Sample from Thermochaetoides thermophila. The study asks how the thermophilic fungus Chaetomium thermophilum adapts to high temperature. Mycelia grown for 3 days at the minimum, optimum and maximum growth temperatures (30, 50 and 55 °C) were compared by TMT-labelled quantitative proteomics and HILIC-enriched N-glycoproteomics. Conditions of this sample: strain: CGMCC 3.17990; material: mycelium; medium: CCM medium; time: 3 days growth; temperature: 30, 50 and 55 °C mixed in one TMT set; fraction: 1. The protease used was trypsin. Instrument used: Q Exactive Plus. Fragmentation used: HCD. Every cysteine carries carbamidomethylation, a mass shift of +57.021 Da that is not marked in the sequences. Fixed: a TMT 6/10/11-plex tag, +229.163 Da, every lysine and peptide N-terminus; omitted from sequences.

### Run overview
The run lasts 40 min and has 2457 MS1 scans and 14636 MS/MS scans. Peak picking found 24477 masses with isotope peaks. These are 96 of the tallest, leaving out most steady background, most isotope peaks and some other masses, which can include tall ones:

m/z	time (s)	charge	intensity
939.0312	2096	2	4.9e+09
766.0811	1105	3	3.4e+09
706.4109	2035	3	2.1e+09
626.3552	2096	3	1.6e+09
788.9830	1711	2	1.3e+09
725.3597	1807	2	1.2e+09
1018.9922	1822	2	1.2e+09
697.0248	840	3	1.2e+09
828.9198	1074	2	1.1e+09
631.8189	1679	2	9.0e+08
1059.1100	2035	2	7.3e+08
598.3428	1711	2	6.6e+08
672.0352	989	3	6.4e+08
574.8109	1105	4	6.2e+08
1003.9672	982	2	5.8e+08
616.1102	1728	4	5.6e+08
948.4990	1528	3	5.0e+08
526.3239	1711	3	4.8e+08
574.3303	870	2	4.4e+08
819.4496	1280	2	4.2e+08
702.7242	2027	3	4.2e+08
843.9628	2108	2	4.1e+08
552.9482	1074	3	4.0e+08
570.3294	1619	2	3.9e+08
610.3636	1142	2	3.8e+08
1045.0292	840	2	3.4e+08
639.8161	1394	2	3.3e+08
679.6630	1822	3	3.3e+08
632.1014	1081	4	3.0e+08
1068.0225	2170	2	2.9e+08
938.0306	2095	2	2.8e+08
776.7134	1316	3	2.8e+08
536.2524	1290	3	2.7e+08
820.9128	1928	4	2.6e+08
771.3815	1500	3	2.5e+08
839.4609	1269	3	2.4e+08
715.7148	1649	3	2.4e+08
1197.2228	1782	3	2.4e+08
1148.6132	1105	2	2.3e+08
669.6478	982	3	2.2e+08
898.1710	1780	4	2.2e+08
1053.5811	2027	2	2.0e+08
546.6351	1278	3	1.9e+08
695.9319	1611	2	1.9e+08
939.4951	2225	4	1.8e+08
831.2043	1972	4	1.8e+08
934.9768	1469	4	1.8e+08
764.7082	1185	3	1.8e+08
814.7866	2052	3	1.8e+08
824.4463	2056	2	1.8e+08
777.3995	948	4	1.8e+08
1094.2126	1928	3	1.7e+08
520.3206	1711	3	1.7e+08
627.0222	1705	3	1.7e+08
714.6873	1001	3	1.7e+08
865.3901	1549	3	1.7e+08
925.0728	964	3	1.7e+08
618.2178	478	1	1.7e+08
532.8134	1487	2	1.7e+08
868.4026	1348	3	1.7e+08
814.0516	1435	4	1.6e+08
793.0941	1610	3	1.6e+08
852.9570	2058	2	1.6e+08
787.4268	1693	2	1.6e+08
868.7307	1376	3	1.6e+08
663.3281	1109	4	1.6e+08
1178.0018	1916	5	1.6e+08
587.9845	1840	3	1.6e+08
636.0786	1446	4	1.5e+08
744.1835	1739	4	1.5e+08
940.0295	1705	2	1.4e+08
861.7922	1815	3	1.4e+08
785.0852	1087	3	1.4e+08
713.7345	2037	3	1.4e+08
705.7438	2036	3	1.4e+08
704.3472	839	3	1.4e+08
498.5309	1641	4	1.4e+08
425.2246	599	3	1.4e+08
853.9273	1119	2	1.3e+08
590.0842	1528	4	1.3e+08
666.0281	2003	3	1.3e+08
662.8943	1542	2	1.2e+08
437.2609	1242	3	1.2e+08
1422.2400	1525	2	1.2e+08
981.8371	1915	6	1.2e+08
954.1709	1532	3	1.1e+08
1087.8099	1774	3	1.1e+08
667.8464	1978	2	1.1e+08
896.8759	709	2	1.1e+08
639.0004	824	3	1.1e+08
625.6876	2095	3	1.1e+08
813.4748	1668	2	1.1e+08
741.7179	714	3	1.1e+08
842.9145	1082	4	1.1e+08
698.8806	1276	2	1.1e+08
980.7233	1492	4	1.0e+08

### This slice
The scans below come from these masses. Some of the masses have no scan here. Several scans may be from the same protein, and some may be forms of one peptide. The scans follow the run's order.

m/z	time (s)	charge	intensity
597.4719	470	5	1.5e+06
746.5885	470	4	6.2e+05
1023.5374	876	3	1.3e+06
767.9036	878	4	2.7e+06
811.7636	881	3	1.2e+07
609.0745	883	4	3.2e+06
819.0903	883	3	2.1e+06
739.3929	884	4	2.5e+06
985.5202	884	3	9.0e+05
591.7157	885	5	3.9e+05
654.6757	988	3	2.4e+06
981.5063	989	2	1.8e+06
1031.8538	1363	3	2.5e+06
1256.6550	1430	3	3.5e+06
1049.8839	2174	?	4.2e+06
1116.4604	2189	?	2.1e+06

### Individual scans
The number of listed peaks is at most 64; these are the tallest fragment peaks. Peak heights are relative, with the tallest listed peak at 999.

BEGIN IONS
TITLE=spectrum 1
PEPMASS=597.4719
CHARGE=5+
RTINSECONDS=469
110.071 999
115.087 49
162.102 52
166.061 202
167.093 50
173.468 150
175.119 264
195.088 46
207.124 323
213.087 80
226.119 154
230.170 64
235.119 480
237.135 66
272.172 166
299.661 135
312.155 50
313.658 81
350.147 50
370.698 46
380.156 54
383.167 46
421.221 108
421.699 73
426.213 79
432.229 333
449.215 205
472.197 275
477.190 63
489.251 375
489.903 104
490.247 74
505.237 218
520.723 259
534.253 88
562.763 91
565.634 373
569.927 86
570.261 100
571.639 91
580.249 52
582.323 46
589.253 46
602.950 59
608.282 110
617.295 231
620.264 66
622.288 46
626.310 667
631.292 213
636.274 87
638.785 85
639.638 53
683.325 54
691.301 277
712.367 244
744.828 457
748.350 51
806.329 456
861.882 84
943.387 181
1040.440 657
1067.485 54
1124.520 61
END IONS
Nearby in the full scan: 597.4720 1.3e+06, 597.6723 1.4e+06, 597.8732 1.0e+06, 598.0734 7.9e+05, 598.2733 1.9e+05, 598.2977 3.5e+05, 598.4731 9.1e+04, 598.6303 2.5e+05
Top candidate: SN(deam)GHPQTN(deam)GHPHPDVHPHDADNTDR (95%)
Marked peaks: 110.071 -> immonium H, 167.093 -> internal-GH-CO, 175.119 -> y1, 195.088 -> internal-GH, 207.124 -> internal-HP-CO, 213.087 -> internal-PD, 226.119 -> internal-PQ, 230.170 -> cleaved tag, 235.119 -> internal-HP, 237.135 -> internal-VH, 312.155 -> internal-PDV, 313.658 -> b4++, 350.147 -> internal-HPD, 426.213 -> b6++, 432.229 -> b2, 449.215 -> internal-HPDV, 472.197 -> y8++, 489.251 -> b3, 505.237 -> y4, 520.723 -> y9++, 534.253 -> b8++, 562.763 -> b9++, 569.927 -> b14+++, 570.261 -> b14+++ isotope, 580.249 -> y10-H2O++, 589.253 -> y10++, 602.950 -> b15+++, 620.264 -> y5, 622.288 -> b10-H2O++, 626.310 -> b4, 631.292 -> b10++, 636.274 -> internal-PQTN(deam)GH, 638.785 -> y11++, 683.325 -> internal-PHPDVH, 691.301 -> y6, 744.828 -> y13++, 748.350 -> b12++, 806.329 -> y7, 861.882 -> y15++, 943.387 -> y8, 1040.440 -> y9, 1124.520 -> b9

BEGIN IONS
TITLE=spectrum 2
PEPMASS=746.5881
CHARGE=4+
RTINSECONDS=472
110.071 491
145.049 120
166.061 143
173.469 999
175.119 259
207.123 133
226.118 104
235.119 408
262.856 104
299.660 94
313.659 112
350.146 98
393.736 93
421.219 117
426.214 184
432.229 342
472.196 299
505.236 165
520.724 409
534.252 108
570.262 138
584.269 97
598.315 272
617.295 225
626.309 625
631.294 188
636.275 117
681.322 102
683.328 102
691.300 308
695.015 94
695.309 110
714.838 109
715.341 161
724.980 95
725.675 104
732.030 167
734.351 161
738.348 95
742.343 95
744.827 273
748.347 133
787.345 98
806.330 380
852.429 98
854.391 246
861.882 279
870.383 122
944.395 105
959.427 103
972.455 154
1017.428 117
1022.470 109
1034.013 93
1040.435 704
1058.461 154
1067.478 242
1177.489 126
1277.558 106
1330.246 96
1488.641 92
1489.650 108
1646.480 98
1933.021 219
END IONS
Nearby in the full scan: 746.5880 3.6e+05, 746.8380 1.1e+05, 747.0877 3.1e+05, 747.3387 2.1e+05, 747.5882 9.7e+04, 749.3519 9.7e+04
The same neutral mass as scan 1, in a different charge state and at about the same time. Shared peaks include scan 1's y4, y6, y7, y8++, y9, y9++, y13++ and y15++.
Top candidate: SN(deam)GHPQTN(deam)GHPHPDVHPHDADNTDR (95%)
Marked peaks: 110.071 -> immonium H, 175.119 -> y1, 207.123 -> internal-HP-CO, 226.118 -> internal-PQ, 235.119 -> internal-HP, 313.659 -> b4++, 350.146 -> internal-HPD, 426.214 -> b6++, 432.229 -> b2, 472.196 -> y8++, 505.236 -> y4, 520.724 -> y9++, 534.252 -> b8++, 598.315 -> a4, 626.309 -> b4, 631.294 -> b10++, 636.275 -> internal-PQTN(deam)GH, 683.328 -> internal-PHPDVH, 691.300 -> y6, 744.827 -> y13++, 748.347 -> b12++, 806.330 -> y7, 854.391 -> b14++, 861.882 -> y15++, 972.455 -> b16++, 1040.435 -> y9, 1177.489 -> y10, 1488.641 -> y13, 1489.650 -> y13 isotope

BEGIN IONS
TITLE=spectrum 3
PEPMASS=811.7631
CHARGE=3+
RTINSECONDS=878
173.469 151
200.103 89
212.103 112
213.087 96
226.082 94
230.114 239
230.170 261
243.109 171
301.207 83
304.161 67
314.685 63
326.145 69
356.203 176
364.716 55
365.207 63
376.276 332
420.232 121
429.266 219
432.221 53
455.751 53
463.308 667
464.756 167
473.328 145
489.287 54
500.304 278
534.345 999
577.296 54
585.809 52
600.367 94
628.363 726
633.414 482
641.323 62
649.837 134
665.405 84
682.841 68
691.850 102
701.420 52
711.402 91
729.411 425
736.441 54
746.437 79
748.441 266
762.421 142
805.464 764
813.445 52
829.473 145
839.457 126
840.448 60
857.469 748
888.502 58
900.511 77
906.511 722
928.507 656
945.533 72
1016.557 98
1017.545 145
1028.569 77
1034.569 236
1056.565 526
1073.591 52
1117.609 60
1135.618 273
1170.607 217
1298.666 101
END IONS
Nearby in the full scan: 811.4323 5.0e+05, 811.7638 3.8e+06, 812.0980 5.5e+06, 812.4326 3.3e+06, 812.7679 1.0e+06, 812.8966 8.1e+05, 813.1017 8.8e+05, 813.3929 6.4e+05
Top candidate: AQAQTQAQNQTQTGDVASK (99%)
Marked peaks: 200.103 -> internal-QA, 212.103 -> internal-QT-H2O, 230.114 -> internal-QT, 230.170 -> cleaved tag, 243.109 -> internal-QN, 301.207 -> b1, 376.276 -> y1, 429.266 -> b2, 463.308 -> y2, 500.304 -> b3, 534.345 -> y3, 600.367 -> a4, 628.363 -> b4, 633.414 -> y4, 701.420 -> a5, 711.402 -> b5-H2O, 729.411 -> b5, 748.441 -> y5, 805.464 -> y6, 829.473 -> a6, 839.457 -> b6-H2O, 840.448 -> b6-NH3, 857.469 -> b6, 888.502 -> y7-H2O, 900.511 -> a7, 906.511 -> y7, 928.507 -> b7, 1016.557 -> y8-H2O, 1017.545 -> y8-NH3, 1028.569 -> a8, 1034.569 -> y8, 1056.565 -> b8, 1117.609 -> y9-H2O, 1135.618 -> y9, 1170.607 -> b9, 1298.666 -> b10

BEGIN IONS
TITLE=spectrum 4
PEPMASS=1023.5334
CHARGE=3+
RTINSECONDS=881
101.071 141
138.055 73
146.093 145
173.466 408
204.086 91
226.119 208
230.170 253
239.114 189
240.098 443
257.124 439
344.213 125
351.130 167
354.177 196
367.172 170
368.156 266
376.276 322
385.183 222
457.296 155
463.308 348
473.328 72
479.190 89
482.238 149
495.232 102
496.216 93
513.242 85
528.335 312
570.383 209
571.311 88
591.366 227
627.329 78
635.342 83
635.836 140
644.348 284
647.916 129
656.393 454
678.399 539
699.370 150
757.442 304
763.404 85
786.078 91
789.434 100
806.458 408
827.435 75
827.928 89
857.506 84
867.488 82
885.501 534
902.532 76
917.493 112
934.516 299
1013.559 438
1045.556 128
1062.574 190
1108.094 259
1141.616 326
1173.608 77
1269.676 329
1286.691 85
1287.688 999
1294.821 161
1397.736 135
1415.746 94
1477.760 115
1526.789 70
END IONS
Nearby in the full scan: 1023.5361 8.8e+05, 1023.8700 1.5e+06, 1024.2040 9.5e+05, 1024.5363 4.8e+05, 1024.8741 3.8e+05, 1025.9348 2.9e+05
Top candidate: NLAQTQQQQQQQQPQQQQSQSK (99%)
Marked peaks: 101.071 -> immonium Q, 226.119 -> internal-QP, 230.170 -> cleaved tag, 257.124 -> internal-QQ, 344.213 -> b1, 354.177 -> internal-QQP, 376.276 -> y1, 385.183 -> internal-QQQ, 457.296 -> b2, 463.308 -> y2, 482.238 -> internal-QQQP, 513.242 -> internal-QQQQ, 528.335 -> b3, 591.366 -> y3, 635.342 -> y9-H2O++, 635.836 -> y9-NH3++, 644.348 -> y9++, 656.393 -> b4, 678.399 -> y4, 699.370 -> y10-H2O++, 757.442 -> b5, 763.404 -> y11-H2O++, 789.434 -> y5-NH3, 806.458 -> y5, 827.435 -> y12-H2O++, 827.928 -> y12-NH3++, 857.506 -> a6, 867.488 -> b6-H2O, 885.501 -> b6, 917.493 -> y6-NH3, 934.516 -> y6, 1013.559 -> b7, 1045.556 -> y7-NH3, 1062.574 -> y7, 1141.616 -> b8, 1173.608 -> y8-NH3, 1269.676 -> b9, 1287.688 -> y9, 1397.736 -> b10, 1415.746 -> y10, 1526.789 -> y11-NH3

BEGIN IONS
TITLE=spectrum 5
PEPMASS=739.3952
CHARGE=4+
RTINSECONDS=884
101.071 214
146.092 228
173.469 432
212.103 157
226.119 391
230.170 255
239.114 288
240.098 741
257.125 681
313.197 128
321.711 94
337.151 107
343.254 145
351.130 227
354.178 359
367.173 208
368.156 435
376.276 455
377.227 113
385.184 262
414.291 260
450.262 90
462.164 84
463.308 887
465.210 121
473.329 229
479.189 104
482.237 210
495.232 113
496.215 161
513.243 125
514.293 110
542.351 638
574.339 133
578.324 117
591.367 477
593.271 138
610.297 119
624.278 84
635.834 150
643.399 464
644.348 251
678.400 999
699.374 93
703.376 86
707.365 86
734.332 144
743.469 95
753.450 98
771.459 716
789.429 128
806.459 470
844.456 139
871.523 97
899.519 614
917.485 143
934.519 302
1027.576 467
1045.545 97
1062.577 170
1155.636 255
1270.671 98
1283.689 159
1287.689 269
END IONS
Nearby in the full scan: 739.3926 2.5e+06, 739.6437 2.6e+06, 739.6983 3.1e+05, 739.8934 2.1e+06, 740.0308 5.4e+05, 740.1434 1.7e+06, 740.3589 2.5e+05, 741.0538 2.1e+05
Compared with scan 4, the neutral mass is about 114.03 Da lighter. Shared peaks include that scan's y2, y3, y4, y5, y6, y7, y9 and y9++. Moved by the same mass: scan 4's b6 to 771.459 (b5 here), b7 to 899.519 (b6 here), b8 to 1027.576 (b7 here), b9 to 1155.636 (b8 here), b10 to 1283.689 (b9 here).
Top candidate: LAQTQQQQQQQQPQQQQSQSK (99%)
Marked peaks: 101.071 -> immonium Q, 226.119 -> internal-QP, 230.170 -> cleaved tag, 257.125 -> internal-QQ, 343.254 -> b1, 354.178 -> internal-QQP, 376.276 -> y1, 385.184 -> internal-QQQ, 414.291 -> b2, 463.308 -> y2, 482.237 -> internal-QQQP, 513.243 -> internal-QQQQ, 542.351 -> b3, 574.339 -> y3-NH3, 591.367 -> y3, 610.297 -> internal-PQQQQ, 635.834 -> y9-NH3++, 643.399 -> b4, 644.348 -> y9++, 678.400 -> y4, 699.374 -> y10-H2O++, 753.450 -> b5-H2O, 771.459 -> b5, 789.429 -> y5-NH3, 806.459 -> y5, 871.523 -> a6, 899.519 -> b6, 917.485 -> y6-NH3, 934.519 -> y6, 1027.576 -> b7, 1045.545 -> y7-NH3, 1062.577 -> y7, 1155.636 -> b8, 1270.671 -> y9-NH3, 1283.689 -> b9, 1287.689 -> y9

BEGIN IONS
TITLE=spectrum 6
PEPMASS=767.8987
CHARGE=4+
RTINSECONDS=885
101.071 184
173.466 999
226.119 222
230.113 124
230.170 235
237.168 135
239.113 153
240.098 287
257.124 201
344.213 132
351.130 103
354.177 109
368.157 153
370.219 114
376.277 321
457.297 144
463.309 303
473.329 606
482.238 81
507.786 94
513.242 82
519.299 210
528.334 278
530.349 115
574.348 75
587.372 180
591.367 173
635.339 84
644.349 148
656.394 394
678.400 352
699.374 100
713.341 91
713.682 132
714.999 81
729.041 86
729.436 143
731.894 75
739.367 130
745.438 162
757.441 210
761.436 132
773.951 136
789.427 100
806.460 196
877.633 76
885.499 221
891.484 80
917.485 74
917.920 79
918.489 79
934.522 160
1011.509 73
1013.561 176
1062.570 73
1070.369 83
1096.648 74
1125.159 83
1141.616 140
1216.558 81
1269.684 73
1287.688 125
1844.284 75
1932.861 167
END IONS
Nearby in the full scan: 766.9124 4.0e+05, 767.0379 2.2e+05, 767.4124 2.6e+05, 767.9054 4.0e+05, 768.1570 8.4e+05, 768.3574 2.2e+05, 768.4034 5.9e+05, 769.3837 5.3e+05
The same neutral mass as scan 4, in a different charge state and at about the same time. The peaks in common include that scan's y2, y3, y4, y5, y6, y7, y9 and y9++.
Top candidate: NLAQTQQQQQQQQPQQQQSQSK (99%)
Marked peaks: 101.071 -> immonium Q, 230.170 -> cleaved tag, 344.213 -> b1, 354.177 -> internal-QQP, 376.277 -> y1, 457.297 -> b2, 463.309 -> y2, 482.238 -> internal-QQQP, 513.242 -> internal-QQQQ, 528.334 -> b3, 574.348 -> y3-NH3, 591.367 -> y3, 635.339 -> y9-H2O++, 644.349 -> y9++, 656.394 -> b4, 678.400 -> y4, 699.374 -> y10-H2O++, 757.441 -> b5, 789.427 -> y5-NH3, 806.460 -> y5, 885.499 -> b6, 917.485 -> y6-NH3, 918.489 -> y6-NH3 isotope, 934.522 -> y6, 1013.561 -> b7, 1062.570 -> y7, 1141.616 -> b8, 1269.684 -> b9, 1287.688 -> y9

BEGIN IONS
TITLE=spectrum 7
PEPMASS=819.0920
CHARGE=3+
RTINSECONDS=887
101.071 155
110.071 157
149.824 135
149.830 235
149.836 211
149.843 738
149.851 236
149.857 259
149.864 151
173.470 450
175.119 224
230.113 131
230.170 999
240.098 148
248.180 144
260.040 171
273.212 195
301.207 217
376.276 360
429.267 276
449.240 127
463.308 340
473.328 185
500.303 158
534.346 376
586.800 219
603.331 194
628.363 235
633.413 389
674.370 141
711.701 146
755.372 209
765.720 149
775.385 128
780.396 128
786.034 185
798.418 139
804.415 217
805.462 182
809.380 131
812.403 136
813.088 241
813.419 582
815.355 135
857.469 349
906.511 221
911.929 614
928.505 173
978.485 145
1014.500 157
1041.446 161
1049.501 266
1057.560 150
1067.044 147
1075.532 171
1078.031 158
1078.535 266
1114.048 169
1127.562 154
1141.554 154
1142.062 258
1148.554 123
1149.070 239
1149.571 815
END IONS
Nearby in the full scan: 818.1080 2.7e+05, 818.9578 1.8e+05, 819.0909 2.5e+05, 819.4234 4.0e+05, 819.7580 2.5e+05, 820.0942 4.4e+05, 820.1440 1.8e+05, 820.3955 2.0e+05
Top candidate: no confident match

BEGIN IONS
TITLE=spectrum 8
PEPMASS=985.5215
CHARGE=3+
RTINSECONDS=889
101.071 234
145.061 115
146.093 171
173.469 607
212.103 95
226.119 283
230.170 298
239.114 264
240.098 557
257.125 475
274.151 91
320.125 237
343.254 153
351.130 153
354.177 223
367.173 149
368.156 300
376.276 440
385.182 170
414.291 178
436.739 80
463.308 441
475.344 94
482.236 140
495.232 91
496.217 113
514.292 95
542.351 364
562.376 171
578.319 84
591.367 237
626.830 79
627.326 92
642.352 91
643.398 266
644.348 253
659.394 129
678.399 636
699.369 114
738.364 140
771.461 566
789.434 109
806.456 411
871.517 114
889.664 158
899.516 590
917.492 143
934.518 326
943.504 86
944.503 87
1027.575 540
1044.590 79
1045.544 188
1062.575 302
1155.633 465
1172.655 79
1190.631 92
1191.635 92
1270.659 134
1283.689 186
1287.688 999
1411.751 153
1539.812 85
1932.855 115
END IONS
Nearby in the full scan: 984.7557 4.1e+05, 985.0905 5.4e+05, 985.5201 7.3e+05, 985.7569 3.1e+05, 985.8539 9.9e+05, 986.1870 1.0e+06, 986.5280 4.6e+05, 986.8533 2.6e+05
The same neutral mass as scan 5, at another charge and at about the same time. Shared peaks include that scan's y2, y3, y4, y5, y6, y7, y9 and y9++.
Top candidate: LAQTQQQQQQQQPQQQQSQSK (99%)
Marked peaks: 101.071 -> immonium Q, 226.119 -> internal-QP, 230.170 -> cleaved tag, 257.125 -> internal-QQ, 343.254 -> b1, 354.177 -> internal-QQP, 376.276 -> y1, 385.182 -> internal-QQQ, 414.291 -> b2, 463.308 -> y2, 482.236 -> internal-QQQP, 542.351 -> b3, 591.367 -> y3, 643.398 -> b4, 644.348 -> y9++, 678.399 -> y4, 699.369 -> y10-H2O++, 771.461 -> b5, 789.434 -> y5-NH3, 806.456 -> y5, 871.517 -> a6, 899.516 -> b6, 917.492 -> y6-NH3, 934.518 -> y6, 1027.575 -> b7, 1045.544 -> y7-NH3, 1062.575 -> y7, 1155.633 -> b8, 1190.631 -> y8, 1191.635 -> y8 isotope, 1270.659 -> y9-NH3, 1283.689 -> b9, 1287.688 -> y9, 1411.751 -> b10, 1539.812 -> b11

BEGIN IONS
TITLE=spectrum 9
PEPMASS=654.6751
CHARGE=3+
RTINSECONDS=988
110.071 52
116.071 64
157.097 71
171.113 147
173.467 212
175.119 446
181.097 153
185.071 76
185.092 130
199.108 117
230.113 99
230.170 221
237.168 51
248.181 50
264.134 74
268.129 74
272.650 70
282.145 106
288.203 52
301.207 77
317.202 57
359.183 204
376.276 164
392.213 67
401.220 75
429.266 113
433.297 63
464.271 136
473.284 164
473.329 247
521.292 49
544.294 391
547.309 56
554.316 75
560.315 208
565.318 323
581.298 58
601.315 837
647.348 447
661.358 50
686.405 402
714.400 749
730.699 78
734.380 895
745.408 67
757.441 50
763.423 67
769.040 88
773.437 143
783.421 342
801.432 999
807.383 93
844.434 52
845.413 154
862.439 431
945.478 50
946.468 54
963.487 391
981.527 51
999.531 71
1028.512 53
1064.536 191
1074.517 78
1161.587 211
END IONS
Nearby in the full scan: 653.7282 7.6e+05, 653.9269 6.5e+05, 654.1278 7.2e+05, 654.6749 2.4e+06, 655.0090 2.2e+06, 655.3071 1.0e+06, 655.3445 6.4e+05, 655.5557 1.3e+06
Top candidate: AQDGISPTTQSSSGQIR (99%)
Marked peaks: 157.097 -> internal-SP-CO, 171.113 -> internal-GI, 175.119 -> y1, 181.097 -> internal-PT-H2O, 185.092 -> internal-SP, 199.108 -> internal-PT, 230.113 -> internal-TQ, 230.170 -> cleaved tag, 288.203 -> y2, 301.207 -> b1, 359.183 -> y7-NH3++, 429.266 -> b2, 473.284 -> y4, 544.294 -> b3, 560.315 -> y5, 581.298 -> y11++, 601.315 -> b4, 647.348 -> y6, 686.405 -> a5, 714.400 -> b5, 734.380 -> y7, 773.437 -> a6, 783.421 -> b6-H2O, 801.432 -> b6, 844.434 -> y8-H2O, 845.413 -> y8-NH3, 862.439 -> y8, 945.478 -> y9-H2O, 946.468 -> y9-NH3, 963.487 -> y9, 981.527 -> b8-H2O, 999.531 -> b8, 1064.536 -> y10, 1161.587 -> y11

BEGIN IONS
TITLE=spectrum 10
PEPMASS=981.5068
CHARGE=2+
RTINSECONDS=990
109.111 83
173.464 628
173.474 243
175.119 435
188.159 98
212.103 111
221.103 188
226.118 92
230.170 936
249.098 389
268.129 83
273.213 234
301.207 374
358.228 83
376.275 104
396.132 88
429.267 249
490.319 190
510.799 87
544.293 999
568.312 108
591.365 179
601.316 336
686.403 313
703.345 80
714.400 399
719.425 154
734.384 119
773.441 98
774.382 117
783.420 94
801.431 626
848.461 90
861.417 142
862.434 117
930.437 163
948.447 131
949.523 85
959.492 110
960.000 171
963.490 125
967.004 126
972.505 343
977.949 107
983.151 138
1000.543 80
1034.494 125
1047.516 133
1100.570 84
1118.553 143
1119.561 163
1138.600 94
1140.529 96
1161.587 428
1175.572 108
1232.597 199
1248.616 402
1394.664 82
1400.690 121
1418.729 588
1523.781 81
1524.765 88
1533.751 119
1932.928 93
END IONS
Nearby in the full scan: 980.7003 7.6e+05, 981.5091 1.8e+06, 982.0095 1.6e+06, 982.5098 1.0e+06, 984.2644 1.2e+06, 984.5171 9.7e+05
Same neutral mass as scan 9, at another charge and at about the same time. Shared peaks include that scan's b4, b5, b6, y1, y7, y8, y9 and y11.
Top candidate: AQDGISPTTQSSSGQIR (99%)
Marked peaks: 175.119 -> y1, 230.170 -> cleaved tag, 273.213 -> a1, 301.207 -> b1, 429.267 -> b2, 544.293 -> b3, 601.316 -> b4, 686.403 -> a5, 714.400 -> b5, 734.384 -> y7, 773.441 -> a6, 783.420 -> b6-H2O, 801.431 -> b6, 862.434 -> y8, 963.490 -> y9, 972.505 -> parent-H2O++, 1047.516 -> y10-NH3, 1100.570 -> b9, 1161.587 -> y11, 1248.616 -> y12, 1418.729 -> y14, 1533.751 -> y15

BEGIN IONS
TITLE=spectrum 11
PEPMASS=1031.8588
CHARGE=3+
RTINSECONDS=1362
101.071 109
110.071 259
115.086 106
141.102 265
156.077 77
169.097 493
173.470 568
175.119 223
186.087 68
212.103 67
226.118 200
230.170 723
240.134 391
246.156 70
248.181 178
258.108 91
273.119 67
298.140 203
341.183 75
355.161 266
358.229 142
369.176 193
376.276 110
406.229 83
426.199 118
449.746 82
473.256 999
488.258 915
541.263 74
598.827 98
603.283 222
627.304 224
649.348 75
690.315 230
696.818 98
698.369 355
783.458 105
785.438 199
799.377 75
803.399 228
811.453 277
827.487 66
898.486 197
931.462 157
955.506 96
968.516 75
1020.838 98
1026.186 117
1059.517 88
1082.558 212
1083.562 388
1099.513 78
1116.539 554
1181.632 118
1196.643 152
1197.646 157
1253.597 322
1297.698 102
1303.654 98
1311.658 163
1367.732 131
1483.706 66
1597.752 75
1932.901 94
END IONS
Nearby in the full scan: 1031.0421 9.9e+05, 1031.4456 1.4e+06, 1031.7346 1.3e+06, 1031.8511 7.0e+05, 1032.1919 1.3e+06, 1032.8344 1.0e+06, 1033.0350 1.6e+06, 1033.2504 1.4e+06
Top candidate: QDPQLSGQLTSLNTQHGQQLSN(deam)GNAAR (99%)
Marked peaks: 101.071 -> immonium Q, 110.071 -> immonium H, 175.119 -> y1, 186.087 -> internal-GQ, 226.118 -> internal-PQ, 230.170 -> cleaved tag, 246.156 -> y2, 273.119 -> internal-SGQ, 358.229 -> b1, 473.256 -> b2, 488.258 -> y5, 603.283 -> y6, 627.304 -> y12++, 690.315 -> y7, 698.369 -> b4, 783.458 -> a5, 803.399 -> y8, 811.453 -> b5, 898.486 -> b6, 931.462 -> y9, 955.506 -> b7, 1026.186 -> parent-NH3+++, 1059.517 -> y10, 1083.562 -> b8, 1099.513 -> y11-NH3, 1116.539 -> y11, 1196.643 -> b9, 1197.646 -> b9 isotope, 1253.597 -> y12, 1297.698 -> b10, 1303.654 -> b22++

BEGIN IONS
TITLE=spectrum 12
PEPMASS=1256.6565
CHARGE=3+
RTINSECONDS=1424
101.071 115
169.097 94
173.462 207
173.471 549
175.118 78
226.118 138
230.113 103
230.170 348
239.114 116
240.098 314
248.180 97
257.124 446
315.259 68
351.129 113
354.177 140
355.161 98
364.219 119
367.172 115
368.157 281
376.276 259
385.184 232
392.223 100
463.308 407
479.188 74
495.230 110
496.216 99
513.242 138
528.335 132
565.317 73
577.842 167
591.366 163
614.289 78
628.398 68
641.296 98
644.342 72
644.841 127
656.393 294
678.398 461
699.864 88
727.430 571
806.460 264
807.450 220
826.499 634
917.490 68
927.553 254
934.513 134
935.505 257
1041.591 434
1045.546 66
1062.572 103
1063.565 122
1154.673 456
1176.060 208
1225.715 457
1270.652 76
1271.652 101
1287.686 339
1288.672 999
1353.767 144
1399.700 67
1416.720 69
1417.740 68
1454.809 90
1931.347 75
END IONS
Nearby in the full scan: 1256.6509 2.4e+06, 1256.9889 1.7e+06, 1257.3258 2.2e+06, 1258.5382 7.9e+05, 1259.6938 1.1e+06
Top candidate: LANQAVTNLAQTQQQQQQQQPQQ(deam)QQSQSK selected as M+1 (75%)
Marked peaks: 101.071 -> immonium Q, 226.118 -> internal-QP, 230.113 -> internal-QT, 230.170 -> cleaved tag, 257.124 -> internal-QQ, 315.259 -> a1, 354.177 -> internal-QQP, 355.161 -> internal-PQQ(deam), 376.276 -> y1, 385.184 -> internal-QQQ, 463.308 -> y2, 513.242 -> internal-QQQQ, 528.335 -> b3, 591.366 -> y3, 628.398 -> a4, 644.841 -> y9++, 656.393 -> b4, 678.398 -> y4, 699.864 -> y10-H2O++, 727.430 -> b5, 806.460 -> y5, 826.499 -> b6, 917.490 -> y6-NH3, 927.553 -> b7, 934.513 -> y6, 1041.591 -> b8, 1045.546 -> y7-H2O, 1063.565 -> y7, 1154.673 -> b9, 1225.715 -> b10, 1270.652 -> y9-H2O, 1271.652 -> y9-NH3, 1288.672 -> y9, 1353.767 -> b11, 1399.700 -> y10-NH3, 1416.720 -> y10, 1454.809 -> b12

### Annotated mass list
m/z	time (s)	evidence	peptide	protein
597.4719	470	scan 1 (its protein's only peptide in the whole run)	SN(deam)GHPQTN(deam)GHPHPDVHPHDADNTDR	Putative metal ion transmembrane transporter protein (G0SHC0) (rests on one peptide)
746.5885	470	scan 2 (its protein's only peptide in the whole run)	SN(deam)GHPQTN(deam)GHPHPDVHPHDADNTDR	Putative metal ion transmembrane transporter protein (G0SHC0) (rests on one peptide)
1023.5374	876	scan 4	NLAQTQQQQQQQQPQQQQSQSK	Uncharacterized protein (G0S6P1)
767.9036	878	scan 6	NLAQTQQQQQQQQPQQQQSQSK	Uncharacterized protein (G0S6P1)
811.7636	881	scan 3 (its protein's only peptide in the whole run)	AQAQTQAQNQTQTGDVASK	Uncharacterized protein (G0S1F0) (rests on one peptide)
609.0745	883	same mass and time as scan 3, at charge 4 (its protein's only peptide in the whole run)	AQAQTQAQNQTQTGDVASK	Uncharacterized protein (G0S1F0) (rests on one peptide)
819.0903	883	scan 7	unlabelled	-
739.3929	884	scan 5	LAQTQQQQQQQQPQQQQSQSK	Uncharacterized protein (G0S6P1)
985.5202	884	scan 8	LAQTQQQQQQQQPQQQQSQSK	Uncharacterized protein (G0S6P1)
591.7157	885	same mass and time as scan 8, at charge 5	LAQTQQQQQQQQPQQQQSQSK	Uncharacterized protein (G0S6P1)
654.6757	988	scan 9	AQDGISPTTQSSSGQIR	Putative Ap-1-like transcription factor (G0SA83)
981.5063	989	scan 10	AQDGISPTTQSSSGQIR	Putative Ap-1-like transcription factor (G0SA83)
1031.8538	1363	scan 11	QDPQLSGQLTSLNTQHGQQLSN(deam)GNAAR	Putative Ap-1-like transcription factor (G0SA83)
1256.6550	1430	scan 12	LANQAVTNLAQTQQQQQQQQPQQ(deam)QQSQSK selected as M+1 (uncertain)	Uncharacterized protein (G0S6P1), if the peptide is right
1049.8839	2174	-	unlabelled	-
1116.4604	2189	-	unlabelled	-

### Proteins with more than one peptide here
- Scans 4, 5, 6 and 8: 2 peptides of Uncharacterized protein (CTHT_0035080, G0S6P1, Chaetomium thermophilum). These scans cover residues 14-35 of its 135 residues. Scan 12 may belong here too.
- Scans 9, 10 and 11: 2 peptides of Putative Ap-1-like transcription factor (CTHT_0041340, G0SA83, Chaetomium thermophilum). These scans cover residues 282-325 of its 611 residues.